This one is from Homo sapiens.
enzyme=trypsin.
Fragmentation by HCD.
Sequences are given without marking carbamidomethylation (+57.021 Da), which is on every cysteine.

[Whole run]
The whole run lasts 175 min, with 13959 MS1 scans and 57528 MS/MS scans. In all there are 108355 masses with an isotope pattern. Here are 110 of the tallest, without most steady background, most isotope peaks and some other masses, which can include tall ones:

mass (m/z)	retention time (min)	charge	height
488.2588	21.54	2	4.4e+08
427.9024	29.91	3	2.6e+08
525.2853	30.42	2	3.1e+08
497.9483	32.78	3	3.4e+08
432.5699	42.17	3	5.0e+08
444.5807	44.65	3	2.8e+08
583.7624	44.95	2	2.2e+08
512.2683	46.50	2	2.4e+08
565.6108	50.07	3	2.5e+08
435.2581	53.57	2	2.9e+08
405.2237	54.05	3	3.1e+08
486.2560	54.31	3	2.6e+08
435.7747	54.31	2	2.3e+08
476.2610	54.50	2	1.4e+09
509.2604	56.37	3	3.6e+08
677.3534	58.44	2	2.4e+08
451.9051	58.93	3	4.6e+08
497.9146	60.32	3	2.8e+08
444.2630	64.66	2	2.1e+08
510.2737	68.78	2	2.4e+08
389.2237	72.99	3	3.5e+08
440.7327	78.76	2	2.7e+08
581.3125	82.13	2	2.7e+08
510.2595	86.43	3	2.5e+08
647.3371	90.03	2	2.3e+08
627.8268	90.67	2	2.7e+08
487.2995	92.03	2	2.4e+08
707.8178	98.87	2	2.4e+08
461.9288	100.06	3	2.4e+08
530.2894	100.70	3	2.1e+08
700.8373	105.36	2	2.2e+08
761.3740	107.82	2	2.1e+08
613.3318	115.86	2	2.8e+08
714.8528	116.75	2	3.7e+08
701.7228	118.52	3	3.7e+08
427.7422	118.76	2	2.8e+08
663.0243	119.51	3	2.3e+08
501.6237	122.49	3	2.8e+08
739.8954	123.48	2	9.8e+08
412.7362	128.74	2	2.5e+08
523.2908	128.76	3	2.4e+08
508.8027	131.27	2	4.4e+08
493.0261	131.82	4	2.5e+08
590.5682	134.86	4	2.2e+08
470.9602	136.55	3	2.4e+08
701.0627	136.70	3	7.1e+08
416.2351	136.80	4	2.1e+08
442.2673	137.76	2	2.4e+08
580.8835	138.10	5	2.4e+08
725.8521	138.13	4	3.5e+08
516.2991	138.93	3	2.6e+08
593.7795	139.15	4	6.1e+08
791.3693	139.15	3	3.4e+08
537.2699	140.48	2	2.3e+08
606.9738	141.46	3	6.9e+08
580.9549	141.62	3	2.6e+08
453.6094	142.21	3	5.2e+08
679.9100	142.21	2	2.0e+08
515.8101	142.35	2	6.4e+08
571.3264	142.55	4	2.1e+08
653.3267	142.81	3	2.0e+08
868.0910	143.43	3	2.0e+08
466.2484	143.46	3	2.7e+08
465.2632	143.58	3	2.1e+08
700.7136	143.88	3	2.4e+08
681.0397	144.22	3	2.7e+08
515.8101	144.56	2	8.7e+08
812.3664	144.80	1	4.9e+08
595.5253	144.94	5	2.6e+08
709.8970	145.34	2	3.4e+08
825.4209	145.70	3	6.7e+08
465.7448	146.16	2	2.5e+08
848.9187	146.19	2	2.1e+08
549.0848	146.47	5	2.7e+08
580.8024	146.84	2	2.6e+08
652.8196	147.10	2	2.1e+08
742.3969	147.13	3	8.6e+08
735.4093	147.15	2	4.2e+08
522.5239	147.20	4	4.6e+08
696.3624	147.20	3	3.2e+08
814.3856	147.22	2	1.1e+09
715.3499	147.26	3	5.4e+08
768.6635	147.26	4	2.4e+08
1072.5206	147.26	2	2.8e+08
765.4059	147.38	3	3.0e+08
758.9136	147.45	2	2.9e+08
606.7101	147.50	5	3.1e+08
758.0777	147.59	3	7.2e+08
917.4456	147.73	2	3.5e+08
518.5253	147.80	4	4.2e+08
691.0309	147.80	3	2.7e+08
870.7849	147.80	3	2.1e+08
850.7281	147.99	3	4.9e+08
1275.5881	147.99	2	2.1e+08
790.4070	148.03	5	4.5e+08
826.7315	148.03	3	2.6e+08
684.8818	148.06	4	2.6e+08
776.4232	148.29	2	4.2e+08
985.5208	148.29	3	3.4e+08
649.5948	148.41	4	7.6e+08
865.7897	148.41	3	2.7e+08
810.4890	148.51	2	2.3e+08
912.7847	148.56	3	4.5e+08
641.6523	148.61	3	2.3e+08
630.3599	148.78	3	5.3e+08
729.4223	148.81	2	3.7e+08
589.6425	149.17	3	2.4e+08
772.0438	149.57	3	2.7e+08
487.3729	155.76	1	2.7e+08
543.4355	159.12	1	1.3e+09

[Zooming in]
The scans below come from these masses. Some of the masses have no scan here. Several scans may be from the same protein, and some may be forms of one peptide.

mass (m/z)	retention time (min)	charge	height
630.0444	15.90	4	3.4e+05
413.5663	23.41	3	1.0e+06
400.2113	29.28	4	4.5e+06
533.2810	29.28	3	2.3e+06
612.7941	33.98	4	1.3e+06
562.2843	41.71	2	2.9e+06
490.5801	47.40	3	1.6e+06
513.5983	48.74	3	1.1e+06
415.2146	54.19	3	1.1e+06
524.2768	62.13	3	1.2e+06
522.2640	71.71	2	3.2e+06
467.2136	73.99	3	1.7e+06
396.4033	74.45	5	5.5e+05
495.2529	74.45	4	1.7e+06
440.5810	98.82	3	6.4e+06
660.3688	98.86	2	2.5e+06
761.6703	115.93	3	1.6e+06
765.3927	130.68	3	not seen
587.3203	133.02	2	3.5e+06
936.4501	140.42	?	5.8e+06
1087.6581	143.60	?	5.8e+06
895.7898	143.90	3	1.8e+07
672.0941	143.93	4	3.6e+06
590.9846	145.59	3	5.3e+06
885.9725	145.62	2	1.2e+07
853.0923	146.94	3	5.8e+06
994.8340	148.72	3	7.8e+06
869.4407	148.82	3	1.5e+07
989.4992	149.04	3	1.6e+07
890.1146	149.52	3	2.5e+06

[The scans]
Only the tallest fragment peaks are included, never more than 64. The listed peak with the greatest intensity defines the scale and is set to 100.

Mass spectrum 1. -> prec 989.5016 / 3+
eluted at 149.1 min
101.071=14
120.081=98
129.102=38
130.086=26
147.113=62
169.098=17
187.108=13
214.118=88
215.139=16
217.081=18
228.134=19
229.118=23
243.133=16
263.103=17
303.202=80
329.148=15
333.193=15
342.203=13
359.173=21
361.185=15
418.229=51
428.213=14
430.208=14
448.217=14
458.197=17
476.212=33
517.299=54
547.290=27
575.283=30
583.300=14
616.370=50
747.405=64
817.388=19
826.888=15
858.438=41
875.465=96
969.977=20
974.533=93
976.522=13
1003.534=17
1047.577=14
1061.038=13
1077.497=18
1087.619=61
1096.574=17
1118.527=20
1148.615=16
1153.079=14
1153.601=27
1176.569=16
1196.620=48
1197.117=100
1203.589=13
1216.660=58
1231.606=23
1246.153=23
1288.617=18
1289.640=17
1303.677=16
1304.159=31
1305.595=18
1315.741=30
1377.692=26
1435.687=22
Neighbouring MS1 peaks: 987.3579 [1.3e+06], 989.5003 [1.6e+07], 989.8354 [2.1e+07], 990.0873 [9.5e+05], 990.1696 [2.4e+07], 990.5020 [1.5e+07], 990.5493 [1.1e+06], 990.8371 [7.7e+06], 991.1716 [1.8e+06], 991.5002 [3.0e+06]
Plausible peptides: {"GGVFDVSNADRLGFSEVELVQMVVDGVK": "99%"}
Peak labels: 101.071 (Q immonium); 120.081 (F immonium); 129.102 (y1-H2O); 130.086 (y1-NH3); 147.113 (y1); 169.098 (int VS-H2O); 187.108 (int VS); 214.118 (b3); 215.139 (int EL-CO); 217.081 (int SE); 228.134 (int VQ); 229.118 (int EV); 243.133 (int EL); 263.103 (int FD); 303.202 (y3); 333.193 (a4); 342.203 (int VEL); 359.173 (int VQM); 361.185 (b4); 418.229 (y4); 448.217 (a5); 458.197 (b5-H2O); 476.212 (b5); 517.299 (y5); 547.290 (a6); 575.283 (b6); 616.370 (y6); 747.405 (y7); 817.388 (b16-H2O++); 858.438 (y8-NH3); 875.465 (y8); 974.533 (y9); 1087.619 (y10); 1118.527 (b11); 1153.079 (y21++); 1196.620 (y22++); 1197.117 (y22++ M+1); 1216.660 (y11); 1231.606 (b12); 1246.153 (y23++); 1288.617 (b13); 1303.677 (y24++); 1315.741 (y12); 1435.687 (b14)

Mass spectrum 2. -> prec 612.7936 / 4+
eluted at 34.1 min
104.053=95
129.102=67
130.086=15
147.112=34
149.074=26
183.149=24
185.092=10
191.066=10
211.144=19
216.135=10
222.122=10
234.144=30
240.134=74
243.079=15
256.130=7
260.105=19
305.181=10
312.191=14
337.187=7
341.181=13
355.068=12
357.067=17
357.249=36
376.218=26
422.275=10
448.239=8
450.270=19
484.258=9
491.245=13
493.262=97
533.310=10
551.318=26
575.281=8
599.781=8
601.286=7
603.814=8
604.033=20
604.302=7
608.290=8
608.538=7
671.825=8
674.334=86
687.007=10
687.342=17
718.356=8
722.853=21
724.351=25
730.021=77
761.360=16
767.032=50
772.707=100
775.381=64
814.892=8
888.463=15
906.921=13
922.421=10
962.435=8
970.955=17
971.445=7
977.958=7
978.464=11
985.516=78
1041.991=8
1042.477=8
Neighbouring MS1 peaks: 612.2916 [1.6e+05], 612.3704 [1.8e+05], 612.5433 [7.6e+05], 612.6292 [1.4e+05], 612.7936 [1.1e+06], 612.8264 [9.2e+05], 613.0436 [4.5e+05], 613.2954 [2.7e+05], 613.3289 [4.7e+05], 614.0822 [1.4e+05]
Plausible peptides: {"MQEQLERNRQCQQNLDAASK as its M+1 isotope": "90%"}
Peak labels: 104.053 (M immonium); 129.102 (y1-H2O); 130.086 (y1-NH3); 147.112 (y1); 216.135 (y2-H2O); 234.144 (y2); 243.079 (b2-NH3); 260.105 (b2); 305.181 (y3); 376.218 (y4); 491.245 (y5); 608.290 (parent-NH3++++); 608.538 (parent-NH3++++ M+1); 687.007 (y17+++); 687.342 (y17+++ M+1); 730.021 (y18+++); 772.707 (y19+++); 922.421 (b14++)

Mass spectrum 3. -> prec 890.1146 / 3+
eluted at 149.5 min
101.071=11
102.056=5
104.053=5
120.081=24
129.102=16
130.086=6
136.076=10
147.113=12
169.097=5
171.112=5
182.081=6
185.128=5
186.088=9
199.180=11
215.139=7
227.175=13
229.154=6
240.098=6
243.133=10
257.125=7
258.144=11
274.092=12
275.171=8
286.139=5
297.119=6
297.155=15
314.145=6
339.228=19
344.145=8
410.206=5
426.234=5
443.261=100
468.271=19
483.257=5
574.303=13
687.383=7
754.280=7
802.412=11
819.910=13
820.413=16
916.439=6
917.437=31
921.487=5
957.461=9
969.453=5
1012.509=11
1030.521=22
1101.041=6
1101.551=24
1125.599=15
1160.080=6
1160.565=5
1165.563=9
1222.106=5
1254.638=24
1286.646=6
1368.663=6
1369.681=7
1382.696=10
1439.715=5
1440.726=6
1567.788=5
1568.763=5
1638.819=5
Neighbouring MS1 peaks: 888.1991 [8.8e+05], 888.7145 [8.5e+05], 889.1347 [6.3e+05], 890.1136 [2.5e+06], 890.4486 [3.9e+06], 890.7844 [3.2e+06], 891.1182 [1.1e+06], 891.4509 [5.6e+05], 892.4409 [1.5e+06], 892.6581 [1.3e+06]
Plausible peptides: {"LLIEM[Oxidation]EQ[Ammonia-loss]RLEQGQAIDDLMPAQK": "70%"}
Peak labels: 101.071 (Q immonium); 102.056 (E immonium); 104.053 (M immonium); 129.102 (y1-H2O); 130.086 (y1-NH3); 147.113 (y1); 169.097 (int PA); 185.128 (int AI); 186.088 (int QG); 199.180 (a2); 215.139 (int IE-CO); 227.175 (b2); 243.133 (int IE); 257.125 (int GQA); 258.144 (y2-NH3); 275.171 (y2); 297.155 (int PAQ); 314.145 (int QGQ); 344.145 (int IDD); 426.234 (y4-NH3); 443.261 (y4); 574.303 (y5); 687.383 (y6); 802.412 (y7); 819.910 (b14++); 820.413 (b14++ M+1); 917.437 (y8); 1012.509 (b8); 1030.521 (y9); 1101.551 (y10); 1125.599 (b9); 1254.638 (b10); 1286.646 (y12); 1382.696 (b11); 1439.715 (b12); 1440.726 (b12 M+1); 1567.788 (b13); 1638.819 (b14)

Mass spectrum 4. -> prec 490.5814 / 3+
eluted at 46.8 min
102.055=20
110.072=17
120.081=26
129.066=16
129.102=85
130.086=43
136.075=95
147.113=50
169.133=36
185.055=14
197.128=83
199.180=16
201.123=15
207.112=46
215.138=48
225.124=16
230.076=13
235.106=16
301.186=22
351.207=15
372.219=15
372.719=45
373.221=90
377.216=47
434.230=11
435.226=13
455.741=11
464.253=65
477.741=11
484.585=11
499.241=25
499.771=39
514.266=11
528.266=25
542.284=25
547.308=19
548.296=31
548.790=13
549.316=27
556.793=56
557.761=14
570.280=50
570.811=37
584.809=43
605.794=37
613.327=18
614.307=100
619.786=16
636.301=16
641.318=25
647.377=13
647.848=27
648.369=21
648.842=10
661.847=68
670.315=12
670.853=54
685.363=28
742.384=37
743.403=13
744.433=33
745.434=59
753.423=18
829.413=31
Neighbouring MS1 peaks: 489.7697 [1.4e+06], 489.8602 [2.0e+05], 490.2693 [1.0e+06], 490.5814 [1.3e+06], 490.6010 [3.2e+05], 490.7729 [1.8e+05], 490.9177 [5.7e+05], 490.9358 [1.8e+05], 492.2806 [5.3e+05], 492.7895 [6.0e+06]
Plausible peptides: {"RMGPGAASGGERPNL": "90%"}
Peak labels: 102.055 (E immonium); 499.241 (b5); 542.284 (a6); 570.280 (b6); 613.327 (a7); 641.318 (b7); 685.363 (y6); 742.384 (y7); 829.413 (y8)

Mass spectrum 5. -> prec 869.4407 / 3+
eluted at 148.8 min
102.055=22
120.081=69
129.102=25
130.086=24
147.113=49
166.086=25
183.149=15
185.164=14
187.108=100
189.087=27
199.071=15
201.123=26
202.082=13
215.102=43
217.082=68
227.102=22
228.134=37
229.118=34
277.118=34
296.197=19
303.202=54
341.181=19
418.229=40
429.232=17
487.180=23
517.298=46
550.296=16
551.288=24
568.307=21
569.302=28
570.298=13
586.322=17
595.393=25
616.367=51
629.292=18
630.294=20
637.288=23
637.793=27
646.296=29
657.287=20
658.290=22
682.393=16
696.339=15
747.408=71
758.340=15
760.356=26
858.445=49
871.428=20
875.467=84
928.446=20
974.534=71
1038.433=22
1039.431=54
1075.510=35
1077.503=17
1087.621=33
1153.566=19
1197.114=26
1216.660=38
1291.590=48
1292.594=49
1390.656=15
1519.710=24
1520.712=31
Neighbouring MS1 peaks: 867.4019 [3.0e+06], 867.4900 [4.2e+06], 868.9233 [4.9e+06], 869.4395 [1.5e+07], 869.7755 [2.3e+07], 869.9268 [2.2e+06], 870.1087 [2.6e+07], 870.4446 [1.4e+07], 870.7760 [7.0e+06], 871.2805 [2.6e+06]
Relative to scan 1, this peptide measures about 360.18 Da lighter. Shared peaks include scan 1's y4, y5, y6, y7, y8, y9, y10 and y11. Moved by the same mass: scan 1's b6 to 215.102 (b2 here), b11 to 758.340 (b7 here), b12 to 871.428 (b8 here), b13 to 928.446 (b9 here), b14 to 1075.510 (b10 here).
Plausible peptides: {"DVSNADRLGFSEVELVQMVVDGVK": "99%"}
Peak labels: 102.055 (E immonium); 120.081 (F immonium); 129.102 (y1-H2O); 130.086 (y1-NH3); 147.113 (y1); 187.108 (a2); 189.087 (int SE-CO); 199.071 (int SE-H2O); 201.123 (int EV-CO); 202.082 (int SN); 215.102 (b2); 217.082 (int SE); 228.134 (int VQ); 229.118 (int EV); 303.202 (y3); 418.229 (y4); 429.232 (y8-H2O++); 517.298 (y5); 616.367 (y6); 637.288 (b12-H2O++); 637.793 (b12-NH3++); 646.296 (b12++); 747.408 (y7); 758.340 (b7); 760.356 (b14++); 858.445 (y8-NH3); 871.428 (b8); 875.467 (y8); 928.446 (b9); 974.534 (y9); 1075.510 (b10); 1087.621 (y10); 1216.660 (y11); 1291.590 (b12); 1292.594 (b12 M+1); 1390.656 (b13); 1519.710 (b14); 1520.712 (b14 M+1)

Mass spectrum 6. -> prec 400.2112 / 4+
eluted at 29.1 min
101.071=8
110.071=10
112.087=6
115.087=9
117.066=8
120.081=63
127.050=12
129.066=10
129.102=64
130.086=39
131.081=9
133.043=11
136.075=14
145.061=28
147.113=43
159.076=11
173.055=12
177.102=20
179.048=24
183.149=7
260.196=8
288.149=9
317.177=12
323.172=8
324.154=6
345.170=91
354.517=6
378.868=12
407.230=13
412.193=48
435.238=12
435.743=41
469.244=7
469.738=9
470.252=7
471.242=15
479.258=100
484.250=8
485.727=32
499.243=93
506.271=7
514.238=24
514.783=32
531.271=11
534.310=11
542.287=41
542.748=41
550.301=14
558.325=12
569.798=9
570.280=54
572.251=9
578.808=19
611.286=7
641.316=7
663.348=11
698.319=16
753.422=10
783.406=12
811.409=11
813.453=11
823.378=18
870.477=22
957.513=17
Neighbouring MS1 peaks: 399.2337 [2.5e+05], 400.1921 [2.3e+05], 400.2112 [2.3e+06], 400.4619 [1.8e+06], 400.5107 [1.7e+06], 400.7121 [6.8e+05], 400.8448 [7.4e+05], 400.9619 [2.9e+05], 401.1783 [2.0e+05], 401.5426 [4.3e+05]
Compared with scan 4, this peptide measures about 128.09 Da heavier. The peaks in common include scan 4's b5, b6 and b7. Shifted by that mass: that scan's y6 to 813.453 (y7 here), y7 to 870.477 (y8 here), y8 to 957.513 (y9 here).
Plausible peptides: {"RMGPGAASGGERPNLK": "99%"}
Peak labels: 101.071 (int GA-CO); 112.087 (R-NH3 immonium); 117.066 (int SG-CO); 127.050 (int SG-H2O); 129.066 (int GA); 129.102 (y1-H2O); 130.086 (y1-NH3); 131.081 (int AS-CO); 145.061 (int SG); 147.113 (y1); 159.076 (int AS); 260.196 (y2); 288.149 (b2); 317.177 (a3); 345.170 (b3); 407.230 (y7++); 435.743 (y8++); 470.252 (y9-H2O++); 479.258 (y9++); 499.243 (b5); 514.783 (y10++); 542.287 (a6); 550.301 (y11++); 569.798 (y12-H2O++); 570.280 (b6); 578.808 (y12++); 641.316 (b7); 813.453 (y7); 870.477 (y8); 957.513 (y9)

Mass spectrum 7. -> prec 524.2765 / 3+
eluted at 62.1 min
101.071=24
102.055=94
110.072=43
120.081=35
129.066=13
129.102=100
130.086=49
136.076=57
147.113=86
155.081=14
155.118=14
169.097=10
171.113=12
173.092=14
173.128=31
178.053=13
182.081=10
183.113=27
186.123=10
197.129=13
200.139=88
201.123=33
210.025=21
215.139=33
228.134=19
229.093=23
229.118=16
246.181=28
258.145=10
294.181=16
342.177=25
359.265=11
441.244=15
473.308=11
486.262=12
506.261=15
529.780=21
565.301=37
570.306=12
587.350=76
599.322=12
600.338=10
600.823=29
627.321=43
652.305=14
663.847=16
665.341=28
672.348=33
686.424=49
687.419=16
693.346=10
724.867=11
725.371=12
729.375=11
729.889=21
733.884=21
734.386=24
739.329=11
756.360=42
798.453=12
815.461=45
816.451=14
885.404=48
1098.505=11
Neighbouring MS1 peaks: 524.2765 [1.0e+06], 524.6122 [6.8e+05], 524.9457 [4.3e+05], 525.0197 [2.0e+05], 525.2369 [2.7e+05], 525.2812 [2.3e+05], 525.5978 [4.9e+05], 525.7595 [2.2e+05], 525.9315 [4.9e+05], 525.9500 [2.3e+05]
Plausible peptides: {"NIRNEEEVNNLVK": "99%"}
Peak labels: 102.055 (E immonium); 129.102 (y1-H2O); 130.086 (y1-NH3); 147.113 (y1); 200.139 (a2); 228.134 (b2); 246.181 (y2); 294.181 (y5++); 342.177 (int NNL); 359.265 (y3); 441.244 (int VNNL); 473.308 (y4); 486.262 (y12+++); 587.350 (y5); 599.322 (a5); 627.321 (b5); 672.348 (y11++); 686.424 (y6); 739.329 (b6-NH3); 756.360 (b6); 815.461 (y7); 885.404 (b7)

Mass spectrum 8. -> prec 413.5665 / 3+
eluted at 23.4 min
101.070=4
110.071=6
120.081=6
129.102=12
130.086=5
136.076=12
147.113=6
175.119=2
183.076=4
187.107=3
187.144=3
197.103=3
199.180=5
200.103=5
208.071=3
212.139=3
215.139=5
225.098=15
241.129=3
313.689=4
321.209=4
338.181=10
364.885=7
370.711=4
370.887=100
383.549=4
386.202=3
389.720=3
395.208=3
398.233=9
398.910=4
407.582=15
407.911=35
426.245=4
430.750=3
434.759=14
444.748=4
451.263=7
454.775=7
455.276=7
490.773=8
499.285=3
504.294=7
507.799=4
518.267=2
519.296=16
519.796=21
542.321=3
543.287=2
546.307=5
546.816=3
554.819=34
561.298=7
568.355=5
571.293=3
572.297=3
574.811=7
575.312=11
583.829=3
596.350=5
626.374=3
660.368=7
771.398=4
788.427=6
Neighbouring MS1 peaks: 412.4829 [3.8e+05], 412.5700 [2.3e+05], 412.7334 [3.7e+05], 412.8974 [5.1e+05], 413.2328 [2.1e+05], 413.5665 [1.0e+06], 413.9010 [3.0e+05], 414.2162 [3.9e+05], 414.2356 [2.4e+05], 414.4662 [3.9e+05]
Plausible peptides: {"SHLIQVEREK": "99%"}
Peak labels: 101.070 (Q immonium); 110.071 (H immonium); 129.102 (y1-H2O); 130.086 (y1-NH3); 147.113 (y1); 197.103 (a2); 225.098 (b2); 338.181 (b3); 386.202 (y6-NH3++); 451.263 (b4); 499.285 (y8-NH3++); 507.799 (y8++); 543.287 (y4-H2O); 561.298 (y4); 660.368 (y5); 771.398 (y6-NH3); 788.427 (y6)

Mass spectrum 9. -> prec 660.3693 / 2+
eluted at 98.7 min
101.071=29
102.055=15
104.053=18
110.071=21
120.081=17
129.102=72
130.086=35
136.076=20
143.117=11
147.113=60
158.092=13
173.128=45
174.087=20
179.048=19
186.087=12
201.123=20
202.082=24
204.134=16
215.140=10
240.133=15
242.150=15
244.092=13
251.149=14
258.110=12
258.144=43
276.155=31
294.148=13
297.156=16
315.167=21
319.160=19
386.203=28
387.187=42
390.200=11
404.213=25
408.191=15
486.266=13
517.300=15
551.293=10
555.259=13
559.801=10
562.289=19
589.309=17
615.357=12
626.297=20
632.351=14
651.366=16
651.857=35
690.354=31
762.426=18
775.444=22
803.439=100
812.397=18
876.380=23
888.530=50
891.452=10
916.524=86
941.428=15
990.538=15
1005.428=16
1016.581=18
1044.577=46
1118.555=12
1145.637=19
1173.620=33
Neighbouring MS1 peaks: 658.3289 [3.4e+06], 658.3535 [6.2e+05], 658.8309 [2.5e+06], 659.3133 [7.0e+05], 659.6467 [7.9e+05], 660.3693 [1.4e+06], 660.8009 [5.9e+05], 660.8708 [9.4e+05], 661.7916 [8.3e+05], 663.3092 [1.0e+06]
Plausible peptides: {"RLSEFGLIQEK": "99%"}
Peak labels: 101.071 (Q immonium); 102.055 (E immonium); 120.081 (F immonium); 129.102 (y1-H2O); 130.086 (y1-NH3); 147.113 (y1); 173.128 (int LS-CO); 201.123 (int LS); 242.150 (int IQ); 258.110 (int QE); 258.144 (y2-H2O); 276.155 (y2); 386.203 (y3-H2O); 387.187 (y3-NH3); 404.213 (y3); 486.266 (b4); 517.300 (y4); 651.366 (parent-H2O++); 651.857 (parent-NH3++); 690.354 (b6); 775.444 (a7); 803.439 (b7); 888.530 (a8); 916.524 (b8); 1016.581 (a9); 1044.577 (b9); 1173.620 (b10)

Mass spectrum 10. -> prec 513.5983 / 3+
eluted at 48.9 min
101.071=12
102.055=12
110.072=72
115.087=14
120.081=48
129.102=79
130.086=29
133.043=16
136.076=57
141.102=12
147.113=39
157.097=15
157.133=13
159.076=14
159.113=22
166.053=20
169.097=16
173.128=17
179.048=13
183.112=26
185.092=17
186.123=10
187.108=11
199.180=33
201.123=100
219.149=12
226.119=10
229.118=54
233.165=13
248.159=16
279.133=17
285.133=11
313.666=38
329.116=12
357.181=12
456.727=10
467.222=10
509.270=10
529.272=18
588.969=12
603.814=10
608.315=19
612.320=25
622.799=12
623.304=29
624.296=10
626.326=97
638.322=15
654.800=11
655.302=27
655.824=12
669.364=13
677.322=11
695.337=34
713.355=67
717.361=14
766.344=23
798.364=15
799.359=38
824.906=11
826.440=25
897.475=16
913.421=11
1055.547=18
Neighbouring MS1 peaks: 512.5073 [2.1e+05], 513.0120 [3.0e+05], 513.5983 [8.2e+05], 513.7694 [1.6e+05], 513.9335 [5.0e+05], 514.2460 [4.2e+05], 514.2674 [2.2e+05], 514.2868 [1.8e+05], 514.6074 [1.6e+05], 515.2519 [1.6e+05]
Plausible peptides: {"LDSPAGTALSPSGHTK": "99%"}
Peak labels: 110.072 (H immonium); 129.102 (y1-H2O); 130.086 (y1-NH3); 141.102 (int PA-CO); 147.113 (y1); 157.097 (int SP-CO); 159.076 (int GT); 169.097 (int PA); 185.092 (int SP); 201.123 (a2); 226.119 (int PAG); 229.118 (b2); 248.159 (y2); 313.666 (y6++); 357.181 (y7++); 529.272 (y5); 603.814 (y13-NH3++); 608.315 (y6-H2O); 612.320 (y13++); 624.296 (b7-H2O); 626.326 (y6); 695.337 (b8-H2O); 897.475 (y9); 1055.547 (y11)

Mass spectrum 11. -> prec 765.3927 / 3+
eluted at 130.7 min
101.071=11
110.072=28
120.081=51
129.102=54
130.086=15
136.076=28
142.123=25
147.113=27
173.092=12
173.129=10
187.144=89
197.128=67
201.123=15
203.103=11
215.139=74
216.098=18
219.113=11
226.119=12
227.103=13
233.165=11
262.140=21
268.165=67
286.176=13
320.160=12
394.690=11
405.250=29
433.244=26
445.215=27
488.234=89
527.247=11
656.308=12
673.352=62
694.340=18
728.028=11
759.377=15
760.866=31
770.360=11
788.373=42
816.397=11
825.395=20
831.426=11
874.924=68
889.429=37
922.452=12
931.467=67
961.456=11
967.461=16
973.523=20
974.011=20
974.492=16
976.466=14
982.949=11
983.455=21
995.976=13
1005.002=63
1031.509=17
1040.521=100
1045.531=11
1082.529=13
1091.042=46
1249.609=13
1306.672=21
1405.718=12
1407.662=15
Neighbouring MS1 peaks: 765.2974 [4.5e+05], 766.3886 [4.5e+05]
Plausible peptides: {"ITAFIVERDFGGVTN[Deamidated]GKPEDK": "99%"}
Peak labels: 120.081 (F immonium); 129.102 (y1-H2O); 130.086 (y1-NH3); 147.113 (y1); 173.092 (int TA); 173.129 (int VT-CO); 187.144 (a2); 197.128 (b2-H2O); 201.123 (int VT); 215.139 (b2); 219.113 (int AF); 227.103 (int PE); 262.140 (y2); 268.165 (b3-H2O); 286.176 (b3); 320.160 (int TAF); 394.690 (y7++); 405.250 (a4); 433.244 (b4); 445.215 (y8++); 488.234 (y4); 673.352 (y6); 760.866 (y14++); 770.360 (y7-H2O); 788.373 (y7); 825.395 (y15++); 874.924 (y16++); 889.429 (y8); 922.452 (y17-H2O++); 931.467 (y17++); 1005.002 (y18++); 1031.509 (y19-H2O++); 1040.521 (y19++); 1082.529 (y20-NH3++); 1091.042 (y20++); 1249.609 (y12); 1306.672 (b12)

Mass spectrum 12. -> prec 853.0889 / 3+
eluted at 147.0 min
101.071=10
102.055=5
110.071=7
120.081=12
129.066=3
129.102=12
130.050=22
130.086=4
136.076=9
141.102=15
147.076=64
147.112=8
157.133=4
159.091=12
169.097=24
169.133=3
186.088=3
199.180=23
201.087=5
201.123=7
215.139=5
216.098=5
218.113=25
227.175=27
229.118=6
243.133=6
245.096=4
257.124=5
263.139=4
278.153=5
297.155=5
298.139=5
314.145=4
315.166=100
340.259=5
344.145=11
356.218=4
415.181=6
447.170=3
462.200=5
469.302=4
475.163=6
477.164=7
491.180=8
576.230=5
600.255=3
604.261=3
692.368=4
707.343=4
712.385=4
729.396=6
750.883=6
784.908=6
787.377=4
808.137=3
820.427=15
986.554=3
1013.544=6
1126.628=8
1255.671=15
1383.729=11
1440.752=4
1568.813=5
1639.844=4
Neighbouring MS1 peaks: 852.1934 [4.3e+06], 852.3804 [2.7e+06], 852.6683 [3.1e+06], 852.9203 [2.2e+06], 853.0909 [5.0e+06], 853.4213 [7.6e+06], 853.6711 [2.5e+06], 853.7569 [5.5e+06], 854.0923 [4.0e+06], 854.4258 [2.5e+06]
Plausible peptides: {"LLIEMEQRLEQGQAIDDLM[Oxidation]PAQ": "99%"}
Peak labels: 101.071 (Q immonium); 102.055 (E immonium); 129.066 (y1-H2O); 130.050 (y1-NH3); 141.102 (int PA-CO); 147.076 (y1); 169.097 (int PA); 186.088 (int QG); 199.180 (a2); 201.087 (y2-NH3); 201.123 (int ID-CO); 215.139 (int IE-CO); 218.113 (y2); 227.175 (b2); 229.118 (int ID); 243.133 (int IE); 245.096 (int M[Oxidation]P); 257.124 (int GQA); 297.155 (y3-H2O); 298.139 (y3-NH3); 314.145 (int QGQ); 315.166 (y3); 340.259 (b3); 344.145 (int IDD); 356.218 (int LIE); 415.181 (int AIDD); 462.200 (y4); 469.302 (b4); 491.180 (int DDLM[Oxidation]); 692.368 (b11++); 784.908 (b13++); 820.427 (b14++); 1013.544 (b8); 1126.628 (b9); 1255.671 (b10); 1383.729 (b11); 1440.752 (b12); 1568.813 (b13); 1639.844 (b14)

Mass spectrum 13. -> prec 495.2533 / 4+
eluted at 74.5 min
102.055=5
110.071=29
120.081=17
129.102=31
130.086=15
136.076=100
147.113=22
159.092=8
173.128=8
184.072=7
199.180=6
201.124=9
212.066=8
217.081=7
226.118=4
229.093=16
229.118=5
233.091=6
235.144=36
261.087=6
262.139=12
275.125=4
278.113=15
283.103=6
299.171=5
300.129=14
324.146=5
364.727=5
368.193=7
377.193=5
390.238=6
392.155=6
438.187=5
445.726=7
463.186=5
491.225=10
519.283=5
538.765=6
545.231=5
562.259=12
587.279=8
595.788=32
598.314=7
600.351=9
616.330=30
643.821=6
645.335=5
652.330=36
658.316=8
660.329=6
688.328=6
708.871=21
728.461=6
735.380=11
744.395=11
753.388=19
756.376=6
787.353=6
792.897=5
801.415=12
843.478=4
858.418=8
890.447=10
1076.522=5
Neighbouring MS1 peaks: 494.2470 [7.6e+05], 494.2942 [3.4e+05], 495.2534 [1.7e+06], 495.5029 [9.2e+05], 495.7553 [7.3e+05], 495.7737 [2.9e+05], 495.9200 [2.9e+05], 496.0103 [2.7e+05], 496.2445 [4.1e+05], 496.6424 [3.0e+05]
Plausible peptides: {"VYNNALINWHHPEKDK": "99%"}
Peak labels: 102.055 (E immonium); 110.071 (H immonium); 129.102 (y1-H2O); 130.086 (y1-NH3); 136.076 (Y immonium); 147.113 (y1); 159.092 (W immonium); 229.093 (int NN); 235.144 (a2); 262.139 (y2); 275.125 (int HH); 278.113 (int YN); 299.171 (int NAL); 300.129 (int NNA); 324.146 (int WH); 368.193 (y6-H2O++); 377.193 (y6++); 390.238 (y3); 392.155 (int YNN); 438.187 (int NWH); 445.726 (y7++); 491.225 (b4); 519.283 (y4); 538.765 (y8++); 545.231 (b5-NH3); 562.259 (b5); 587.279 (y9-NH3++); 595.788 (y9++); 598.314 (y5-H2O); 616.330 (y5); 643.821 (y10-NH3++); 652.330 (y10++); 658.316 (b6-NH3); 708.871 (y11++); 735.380 (y6-H2O); 744.395 (y12++); 753.388 (y6); 792.897 (y13-NH3++); 801.415 (y13++); 890.447 (y7); 1076.522 (y8)

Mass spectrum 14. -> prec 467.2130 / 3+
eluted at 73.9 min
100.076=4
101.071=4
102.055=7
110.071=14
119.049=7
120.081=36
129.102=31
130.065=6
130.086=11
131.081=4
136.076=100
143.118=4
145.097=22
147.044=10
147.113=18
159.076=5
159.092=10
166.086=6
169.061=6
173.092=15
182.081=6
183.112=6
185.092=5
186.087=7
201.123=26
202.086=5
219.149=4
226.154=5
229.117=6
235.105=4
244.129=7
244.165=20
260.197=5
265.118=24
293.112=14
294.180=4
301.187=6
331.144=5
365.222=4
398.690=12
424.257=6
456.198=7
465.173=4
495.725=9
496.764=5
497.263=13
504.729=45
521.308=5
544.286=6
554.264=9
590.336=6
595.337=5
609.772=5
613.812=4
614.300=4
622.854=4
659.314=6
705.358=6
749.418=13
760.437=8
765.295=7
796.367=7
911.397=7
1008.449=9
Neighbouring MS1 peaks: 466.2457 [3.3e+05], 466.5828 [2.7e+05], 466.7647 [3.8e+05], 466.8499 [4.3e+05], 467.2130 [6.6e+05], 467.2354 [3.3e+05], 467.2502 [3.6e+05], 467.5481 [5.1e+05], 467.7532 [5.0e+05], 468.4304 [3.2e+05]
Plausible peptides: {"YEVPDHDNWPK": "99%"}
Peak labels: 102.055 (E immonium); 110.071 (H immonium); 129.102 (y1-H2O); 130.086 (y1-NH3); 136.076 (Y immonium); 147.113 (y1); 159.092 (W immonium); 201.123 (int EV-CO); 226.154 (y2-H2O); 229.117 (int EV); 244.165 (y2); 265.118 (a2); 293.112 (b2); 398.690 (y6++); 456.198 (y7++); 465.173 (int PDHD); 495.725 (y8-H2O++); 504.729 (y8++); 544.286 (y4); 554.264 (y9++); 659.314 (y5); 765.295 (int PDHDNW); 796.367 (y6); 911.397 (y7); 1008.449 (y8)

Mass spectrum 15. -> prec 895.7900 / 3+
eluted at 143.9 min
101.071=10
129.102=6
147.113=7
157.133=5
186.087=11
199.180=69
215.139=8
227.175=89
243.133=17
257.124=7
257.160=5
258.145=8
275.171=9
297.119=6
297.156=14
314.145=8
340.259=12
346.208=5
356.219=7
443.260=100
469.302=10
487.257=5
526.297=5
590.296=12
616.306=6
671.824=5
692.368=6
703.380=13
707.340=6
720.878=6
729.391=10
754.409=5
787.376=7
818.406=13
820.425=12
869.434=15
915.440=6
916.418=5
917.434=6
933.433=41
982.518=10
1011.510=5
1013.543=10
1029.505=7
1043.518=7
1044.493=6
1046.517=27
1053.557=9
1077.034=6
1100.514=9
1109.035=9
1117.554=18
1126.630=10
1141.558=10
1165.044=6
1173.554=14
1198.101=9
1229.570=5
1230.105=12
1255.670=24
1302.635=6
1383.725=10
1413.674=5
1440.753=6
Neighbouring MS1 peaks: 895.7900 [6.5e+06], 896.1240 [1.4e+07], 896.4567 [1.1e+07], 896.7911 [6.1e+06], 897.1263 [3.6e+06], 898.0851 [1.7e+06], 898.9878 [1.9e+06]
Against scan 12, this peptide measures about 128.10 Da heavier. Recurring here: that scan's b4, b8, b9, b10, b11, b11++, b12 and b14++. Moved by the same mass: scan 12's y2 to 346.208 (y3 here), y3 to 443.260 (y4 here), y4 to 590.296 (y5 here).
Plausible peptides: {"LLIEMEQRLEQGQAIDDLM[Oxidation]PAQK": "99%"}
Peak labels: 101.071 (Q immonium); 129.102 (y1-H2O); 147.113 (y1); 186.087 (int QG); 199.180 (a2); 215.139 (int IE-CO); 227.175 (b2); 243.133 (int IE); 257.124 (int GQA); 257.160 (y2-H2O); 258.145 (y2-NH3); 275.171 (y2); 297.156 (int PAQ); 314.145 (int QGQ); 340.259 (b3); 346.208 (y3); 356.219 (int LIE); 443.260 (y4); 469.302 (b4); 487.257 (int LIEM); 526.297 (y5-CH4SO); 590.296 (y5); 692.368 (b11++); 703.380 (y6); 707.340 (y13-NH3++); 720.878 (b12++); 729.391 (b6); 754.409 (y7-CH4SO); 818.406 (y7); 820.425 (b14++); 869.434 (y8-CH4SO); 933.433 (y8); 982.518 (y9-CH4SO); 1011.510 (y18-CH4SO++); 1013.543 (b8); 1043.518 (y18++); 1046.517 (y9); 1053.557 (y10-CH4SO); 1077.034 (y19-CH4SO++); 1109.035 (y19++); 1117.554 (y10); 1126.630 (b9); 1141.558 (y20-CH4SO++); 1165.044 (y20-NH3++); 1173.554 (y20++); 1198.101 (y21-CH4SO++); 1230.105 (y21++); 1255.670 (b10); 1302.635 (y12); 1383.725 (b11); 1413.674 (y13-NH3); 1440.753 (b12)

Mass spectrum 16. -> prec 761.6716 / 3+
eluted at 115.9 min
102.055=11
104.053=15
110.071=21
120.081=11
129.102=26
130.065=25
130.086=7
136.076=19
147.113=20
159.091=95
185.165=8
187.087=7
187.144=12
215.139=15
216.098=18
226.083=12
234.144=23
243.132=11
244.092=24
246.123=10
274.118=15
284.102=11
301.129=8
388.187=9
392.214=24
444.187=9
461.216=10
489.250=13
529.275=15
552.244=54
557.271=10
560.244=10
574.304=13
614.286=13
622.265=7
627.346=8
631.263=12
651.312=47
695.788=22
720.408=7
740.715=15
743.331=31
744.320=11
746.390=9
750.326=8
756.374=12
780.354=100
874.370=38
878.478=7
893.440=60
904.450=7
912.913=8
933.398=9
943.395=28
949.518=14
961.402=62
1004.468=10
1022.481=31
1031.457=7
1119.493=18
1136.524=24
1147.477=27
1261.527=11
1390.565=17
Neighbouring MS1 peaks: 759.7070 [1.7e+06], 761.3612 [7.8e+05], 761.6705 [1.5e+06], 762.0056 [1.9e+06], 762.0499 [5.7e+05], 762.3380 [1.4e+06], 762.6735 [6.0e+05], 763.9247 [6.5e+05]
Plausible peptides: {"INRDDEMSWNEIEVCGTSK": "99%"}
Peak labels: 102.055 (E immonium); 104.053 (M immonium); 129.102 (y1-H2O); 130.086 (y1-NH3); 147.113 (y1); 215.139 (int EI-CO); 216.098 (int NE-CO); 226.083 (int NE-H2O); 234.144 (y2); 243.132 (int EI); 244.092 (int NE); 246.123 (int SW-CO); 274.118 (int SW); 301.129 (int WN); 392.214 (y4); 552.244 (y5); 614.286 (b5); 622.265 (b10-H2O++); 631.263 (b10++); 651.312 (y6); 695.788 (b11++); 743.331 (b6); 780.354 (y7); 874.370 (b7); 893.440 (y8); 943.395 (b8-H2O); 961.402 (b8); 1004.468 (y9-H2O); 1022.481 (y9); 1119.493 (y10-NH3); 1136.524 (y10); 1147.477 (b9); 1261.527 (b10); 1390.565 (b11)

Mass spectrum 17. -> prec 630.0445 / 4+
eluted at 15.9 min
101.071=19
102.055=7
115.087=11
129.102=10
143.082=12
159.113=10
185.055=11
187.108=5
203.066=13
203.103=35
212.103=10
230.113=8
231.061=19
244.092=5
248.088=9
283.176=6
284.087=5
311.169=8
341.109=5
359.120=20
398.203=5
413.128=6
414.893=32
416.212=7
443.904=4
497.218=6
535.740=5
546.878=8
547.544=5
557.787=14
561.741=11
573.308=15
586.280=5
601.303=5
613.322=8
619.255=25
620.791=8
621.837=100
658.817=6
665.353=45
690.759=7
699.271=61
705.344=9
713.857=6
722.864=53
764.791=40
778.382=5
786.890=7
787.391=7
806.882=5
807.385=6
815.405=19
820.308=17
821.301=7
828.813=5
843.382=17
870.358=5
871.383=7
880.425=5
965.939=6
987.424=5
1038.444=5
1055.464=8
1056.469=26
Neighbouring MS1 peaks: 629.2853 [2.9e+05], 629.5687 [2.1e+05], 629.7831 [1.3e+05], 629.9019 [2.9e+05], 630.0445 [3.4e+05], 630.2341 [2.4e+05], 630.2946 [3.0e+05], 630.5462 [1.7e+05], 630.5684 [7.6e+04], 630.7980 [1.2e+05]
Plausible peptides: {"AASVEEGDEGQDSPGGQSRGATRQK": "90%"}
Peak labels: 101.071 (Q immonium); 102.055 (E immonium); 115.087 (a2); 129.102 (y1-H2O); 143.082 (b2); 159.113 (int SV-CO); 185.055 (int DS-H2O); 187.108 (int SV); 203.066 (int DS); 212.103 (b3-H2O); 230.113 (b3); 244.092 (int QD); 311.169 (b4-H2O); 359.120 (int GDEG); 414.893 (y12+++); 443.904 (y13+++); 573.308 (y11++); 613.322 (y12-NH3++); 621.837 (y12++); 665.353 (y13++); 713.857 (y14-H2O++); 722.864 (y14++); 778.382 (y15-NH3++); 786.890 (y15++); 787.391 (y15++ M+1); 806.882 (y16-NH3++); 807.385 (y16-NH3++ M+1); 815.405 (y16++); 870.358 (b9-H2O); 965.939 (y19++)

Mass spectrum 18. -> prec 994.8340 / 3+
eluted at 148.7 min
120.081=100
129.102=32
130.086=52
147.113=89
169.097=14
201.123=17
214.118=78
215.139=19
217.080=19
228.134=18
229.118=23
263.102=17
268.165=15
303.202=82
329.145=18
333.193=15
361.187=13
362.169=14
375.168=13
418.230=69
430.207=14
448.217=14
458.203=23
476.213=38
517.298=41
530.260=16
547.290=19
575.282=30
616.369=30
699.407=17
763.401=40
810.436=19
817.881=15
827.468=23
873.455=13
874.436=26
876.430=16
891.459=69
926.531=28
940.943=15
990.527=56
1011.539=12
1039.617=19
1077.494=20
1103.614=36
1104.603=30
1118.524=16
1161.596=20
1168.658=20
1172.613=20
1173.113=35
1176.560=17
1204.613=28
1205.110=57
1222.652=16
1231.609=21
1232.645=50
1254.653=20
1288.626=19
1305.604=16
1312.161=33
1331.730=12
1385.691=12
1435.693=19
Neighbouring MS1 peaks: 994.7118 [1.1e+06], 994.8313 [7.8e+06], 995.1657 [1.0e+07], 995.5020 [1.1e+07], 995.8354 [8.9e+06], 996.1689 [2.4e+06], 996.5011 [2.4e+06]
Compared with scan 1, this peptide measures about 16.00 Da heavier. The peaks in common include that scan's b12, b13, b14, y1, y3, y4, y5 and y6. Moved by the same mass: scan 1's y7 to 763.401, y8 to 891.459, y9 to 990.527, y10 to 1103.614, y11 to 1232.645.
Plausible peptides: {"GGVFDVSNADRLGFSEVELVQM[Oxidation]VVDGVK": "99%"}
Peak labels: 120.081 (F immonium); 129.102 (y1-H2O); 130.086 (y1-NH3); 147.113 (y1); 201.123 (int EV-CO); 214.118 (b3); 217.080 (int SE); 228.134 (int VQ); 229.118 (int EV); 263.102 (int FD); 303.202 (y3); 333.193 (a4); 361.187 (b4); 362.169 (int VFD); 375.168 (int VQM[Oxidation]); 418.230 (y4); 448.217 (a5); 458.203 (b5-H2O); 476.213 (b5); 517.298 (y5); 547.290 (a6); 575.282 (b6); 616.369 (y6); 699.407 (y7-CH4SO); 763.401 (y7); 817.881 (b16-NH3++); 873.455 (y8-H2O); 874.436 (y8-NH3); 891.459 (y8); 926.531 (y9-CH4SO); 990.527 (y9); 1039.617 (y10-CH4SO); 1103.614 (y10); 1118.524 (b11); 1168.658 (y11-CH4SO); 1172.613 (y22-CH4SO++); 1173.113 (y22-CH4SO++ M+1); 1204.613 (y22++); 1205.110 (y22++ M+1); 1231.609 (b12); 1232.645 (y11); 1288.626 (b13); 1331.730 (y12); 1435.693 (b14)

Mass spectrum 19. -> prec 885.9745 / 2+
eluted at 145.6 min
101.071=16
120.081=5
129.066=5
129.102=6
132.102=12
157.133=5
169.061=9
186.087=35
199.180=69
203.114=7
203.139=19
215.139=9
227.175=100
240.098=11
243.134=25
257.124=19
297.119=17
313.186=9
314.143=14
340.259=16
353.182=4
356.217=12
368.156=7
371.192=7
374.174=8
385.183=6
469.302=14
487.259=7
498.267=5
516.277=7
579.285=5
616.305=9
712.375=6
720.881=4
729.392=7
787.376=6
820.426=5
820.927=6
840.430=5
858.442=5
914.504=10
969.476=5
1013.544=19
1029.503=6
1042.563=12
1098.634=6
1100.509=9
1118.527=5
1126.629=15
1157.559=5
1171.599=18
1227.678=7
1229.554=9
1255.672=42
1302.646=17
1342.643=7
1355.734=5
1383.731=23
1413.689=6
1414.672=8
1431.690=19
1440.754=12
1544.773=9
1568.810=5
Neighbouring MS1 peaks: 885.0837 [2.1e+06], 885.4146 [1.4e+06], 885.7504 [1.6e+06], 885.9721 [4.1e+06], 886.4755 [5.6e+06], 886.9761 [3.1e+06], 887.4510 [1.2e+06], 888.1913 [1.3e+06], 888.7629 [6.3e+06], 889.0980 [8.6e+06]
Against scan 12, this peptide measures about 786.31 Da lighter. Recurring here: scan 12's b4, b8, b9, b10, b11, b12, b13 and b14++.
Plausible peptides: {"LLIEMEQRLEQGQAI": "99%"}
Peak labels: 101.071 (Q immonium); 132.102 (y1); 186.087 (int QG); 199.180 (a2); 203.139 (y2); 215.139 (int IE-CO); 227.175 (b2); 243.134 (int IE); 257.124 (int GQA); 313.186 (y3-H2O); 314.143 (int QGQ); 340.259 (b3); 356.217 (int LIE); 371.192 (y4-NH3); 374.174 (int IEM); 385.183 (int QGQA); 469.302 (b4); 487.259 (int LIEM); 498.267 (b8-H2O++); 516.277 (y5); 720.881 (b12++); 820.426 (b14++); 820.927 (y14-NH3++); 914.504 (y8); 1013.544 (b8); 1042.563 (y9); 1098.634 (a9); 1126.629 (b9); 1171.599 (y10); 1227.678 (a10); 1255.672 (b10); 1302.646 (y11); 1355.734 (a11); 1383.731 (b11); 1413.689 (y12-H2O); 1414.672 (y12-NH3); 1431.690 (y12); 1440.754 (b12); 1544.773 (y13); 1568.810 (b13)

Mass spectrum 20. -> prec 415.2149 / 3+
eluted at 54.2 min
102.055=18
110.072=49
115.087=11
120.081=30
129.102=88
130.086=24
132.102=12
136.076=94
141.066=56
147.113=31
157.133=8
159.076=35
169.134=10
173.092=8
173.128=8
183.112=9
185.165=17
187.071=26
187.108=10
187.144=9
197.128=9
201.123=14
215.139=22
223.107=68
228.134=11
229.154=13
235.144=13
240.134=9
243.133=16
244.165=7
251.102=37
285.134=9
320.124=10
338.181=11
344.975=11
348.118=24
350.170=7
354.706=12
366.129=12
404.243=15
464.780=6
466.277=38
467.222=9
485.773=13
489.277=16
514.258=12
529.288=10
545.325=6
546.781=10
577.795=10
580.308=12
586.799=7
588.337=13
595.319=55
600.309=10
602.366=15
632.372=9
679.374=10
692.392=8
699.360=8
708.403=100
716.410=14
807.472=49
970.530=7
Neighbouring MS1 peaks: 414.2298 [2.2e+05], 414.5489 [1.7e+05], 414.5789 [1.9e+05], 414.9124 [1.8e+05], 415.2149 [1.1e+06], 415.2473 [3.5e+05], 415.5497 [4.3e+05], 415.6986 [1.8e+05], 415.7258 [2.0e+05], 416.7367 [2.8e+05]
Plausible peptides: {"ADSYVLEYRK": "99%"}
Peak labels: 102.055 (E immonium); 129.102 (y1-H2O); 130.086 (y1-NH3); 136.076 (Y immonium); 147.113 (y1); 159.076 (a2); 187.071 (b2); 348.118 (int DSY-H2O); 350.170 (int SYV); 354.706 (y5++); 366.129 (int DSY); 404.243 (y6++); 466.277 (y3); 485.773 (y7++); 529.288 (y8++); 577.795 (y9-H2O++); 586.799 (y9++); 595.319 (y4); 708.403 (y5); 807.472 (y6); 970.530 (y7)

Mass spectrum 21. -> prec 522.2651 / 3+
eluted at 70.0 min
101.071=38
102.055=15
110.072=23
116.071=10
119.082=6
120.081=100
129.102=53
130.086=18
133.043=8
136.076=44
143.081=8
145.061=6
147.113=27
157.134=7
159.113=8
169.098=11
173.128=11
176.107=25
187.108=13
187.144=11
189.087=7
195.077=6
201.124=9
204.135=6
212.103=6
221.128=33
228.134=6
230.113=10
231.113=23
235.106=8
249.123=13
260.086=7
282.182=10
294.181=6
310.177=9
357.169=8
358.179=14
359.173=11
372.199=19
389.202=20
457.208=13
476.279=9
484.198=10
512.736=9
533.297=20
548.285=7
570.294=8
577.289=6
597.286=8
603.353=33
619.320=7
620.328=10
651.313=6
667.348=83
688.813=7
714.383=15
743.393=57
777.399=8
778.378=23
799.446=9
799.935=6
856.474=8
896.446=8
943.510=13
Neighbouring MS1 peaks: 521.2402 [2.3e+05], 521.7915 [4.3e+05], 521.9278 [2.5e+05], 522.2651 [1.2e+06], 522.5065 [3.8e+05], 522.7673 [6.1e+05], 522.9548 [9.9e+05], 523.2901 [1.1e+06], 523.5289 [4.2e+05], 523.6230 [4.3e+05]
Plausible peptides: {"KNQCIVISGESGSGK as its M+1 isotope": "75%"}
Peak labels: 101.071 (Q immonium); 102.055 (E immonium); 129.102 (y1-H2O); 130.086 (y1-NH3); 133.043 (C(cam) immonium); 147.113 (y1); 187.108 (y2-NH3); 204.135 (y2); 372.199 (b6++); 597.286 (y12++); 743.393 (b6); 856.474 (b7); 943.510 (b8)

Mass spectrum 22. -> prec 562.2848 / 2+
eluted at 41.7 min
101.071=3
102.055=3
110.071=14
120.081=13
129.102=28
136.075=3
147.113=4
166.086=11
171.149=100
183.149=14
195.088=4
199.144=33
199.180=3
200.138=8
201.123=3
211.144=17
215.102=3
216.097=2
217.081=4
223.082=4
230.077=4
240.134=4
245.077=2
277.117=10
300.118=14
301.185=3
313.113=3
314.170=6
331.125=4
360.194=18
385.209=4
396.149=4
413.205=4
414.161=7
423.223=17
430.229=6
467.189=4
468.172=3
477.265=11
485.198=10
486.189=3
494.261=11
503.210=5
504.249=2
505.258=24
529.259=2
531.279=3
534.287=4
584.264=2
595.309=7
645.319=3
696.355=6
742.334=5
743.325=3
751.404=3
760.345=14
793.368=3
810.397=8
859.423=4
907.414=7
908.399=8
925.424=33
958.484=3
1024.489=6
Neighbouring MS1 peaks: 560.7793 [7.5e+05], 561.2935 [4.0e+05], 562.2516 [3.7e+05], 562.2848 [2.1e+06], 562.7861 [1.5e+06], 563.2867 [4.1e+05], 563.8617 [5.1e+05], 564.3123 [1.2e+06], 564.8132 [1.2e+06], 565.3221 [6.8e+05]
Plausible peptides: {"VVDNTTAKEF": "99%"}
Peak labels: 102.055 (E immonium); 120.081 (F immonium); 166.086 (y1); 171.149 (a2); 199.144 (b2); 200.138 (int AK); 215.102 (int VD); 216.097 (int NT); 230.077 (int DN); 277.117 (y2-H2O); 301.185 (int TAK); 313.113 (int DNT-H2O); 314.170 (b3); 331.125 (int DNT); 423.223 (y3); 430.229 (int TAKE); 494.261 (y4); 529.259 (b5); 595.309 (y5); 696.355 (y6); 793.368 (y7-NH3); 810.397 (y7); 907.414 (y8-H2O); 908.399 (y8-NH3); 925.424 (y8); 958.484 (b9); 1024.489 (y9)

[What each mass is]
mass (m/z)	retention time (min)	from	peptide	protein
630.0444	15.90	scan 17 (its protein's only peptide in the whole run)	AASVEEGDEGQDSPGGQSRGATRQK	PLCH2 (rests on one peptide)
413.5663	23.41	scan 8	SHLIQVEREK	MAD1L1
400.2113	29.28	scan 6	RMGPGAASGGERPNLK	RAB1B
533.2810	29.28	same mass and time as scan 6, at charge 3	RMGPGAASGGERPNLK	RAB1B
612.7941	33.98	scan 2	MQEQLERNRQCQQNLDAASK as its M+1 isotope	MAD1L1
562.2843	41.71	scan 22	VVDNTTAKEF	RAB1B (or a close relative)
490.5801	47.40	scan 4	RMGPGAASGGERPNL	RAB1B
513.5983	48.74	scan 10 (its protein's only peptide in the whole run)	LDSPAGTALSPSGHTK	PYCR1 (rests on one peptide)
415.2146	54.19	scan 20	ADSYVLEYRK	TRIM36
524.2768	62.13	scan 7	NIRNEEEVNNLVK	PECR
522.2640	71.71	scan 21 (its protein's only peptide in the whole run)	KNQCIVISGESGSGK as its M+1 isotope (uncertain)	MYO9A, if the peptide is right (rests on one peptide)
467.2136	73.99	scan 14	YEVPDHDNWPK	PECR
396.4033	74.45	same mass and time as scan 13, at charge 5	VYNNALINWHHPEKDK	TRIM36
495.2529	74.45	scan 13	VYNNALINWHHPEKDK	TRIM36
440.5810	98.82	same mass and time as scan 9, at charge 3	RLSEFGLIQEK	ACAD9
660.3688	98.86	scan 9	RLSEFGLIQEK	ACAD9
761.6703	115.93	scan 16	INRDDEMSWNEIEVCGTSK	TRIM36
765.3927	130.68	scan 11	ITAFIVERDFGGVTN[Deamidated]GKPEDK	ACAD9
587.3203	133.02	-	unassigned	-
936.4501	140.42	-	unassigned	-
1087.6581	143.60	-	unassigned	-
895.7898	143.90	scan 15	LLIEMEQRLEQGQAIDDLM[Oxidation]PAQK	CKB
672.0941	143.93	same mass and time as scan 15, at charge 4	LLIEMEQRLEQGQAIDDLM[Oxidation]PAQK	CKB
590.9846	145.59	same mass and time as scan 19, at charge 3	LLIEMEQRLEQGQAI	CKB
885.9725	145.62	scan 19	LLIEMEQRLEQGQAI	CKB
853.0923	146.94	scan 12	LLIEMEQRLEQGQAIDDLM[Oxidation]PAQ	CKB
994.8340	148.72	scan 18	GGVFDVSNADRLGFSEVELVQM[Oxidation]VVDGVK	CKB
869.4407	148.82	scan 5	DVSNADRLGFSEVELVQMVVDGVK	CKB
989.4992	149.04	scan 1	GGVFDVSNADRLGFSEVELVQMVVDGVK	CKB
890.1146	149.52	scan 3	LLIEM[Oxidation]EQ[Ammonia-loss]RLEQGQAIDDLMPAQK (uncertain)	CKB, if the peptide is right

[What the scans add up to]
- Scans 1, 5, 12, 15, 18 and 19: 5 peptides of Creatine kinase B-type (CKB, P12277). These scans cover residues 331-381 of its 381 residues. Scan 3 may belong here too.
- Scans 2 and 8: 2 peptides of Mitotic spindle assembly checkpoint protein MAD1 (MAD1L1, Q9Y6D9). These scans cover residues 62-71 and 124-143 of its 718 residues.
- Scans 4, 6 and 22: 3 peptides of Ras-related protein Rab-1B (RAB1B, Q9H0U4). These scans cover residues 130-139 and 172-187 of its 201 residues. 1 of the peptides could also come from a close relative.
- Scans 7 and 14: 2 peptides of Peroxisomal trans-2-enoyl-CoA reductase (PECR, Q9BY49). These scans cover residues 80-92 and 272-282 of its 303 residues.
- Scans 9 and 11: 2 peptides of Complex I assembly factor ACAD9, mitochondrial (ACAD9, Q9H845). These scans cover residues 242-262 and 335-345 of its 621 residues.
- Scans 13, 16 and 20: 3 peptides of E3 ubiquitin-protein ligase TRIM36 (TRIM36, Q9NQ86). These scans cover residues 429-473 of its 728 residues.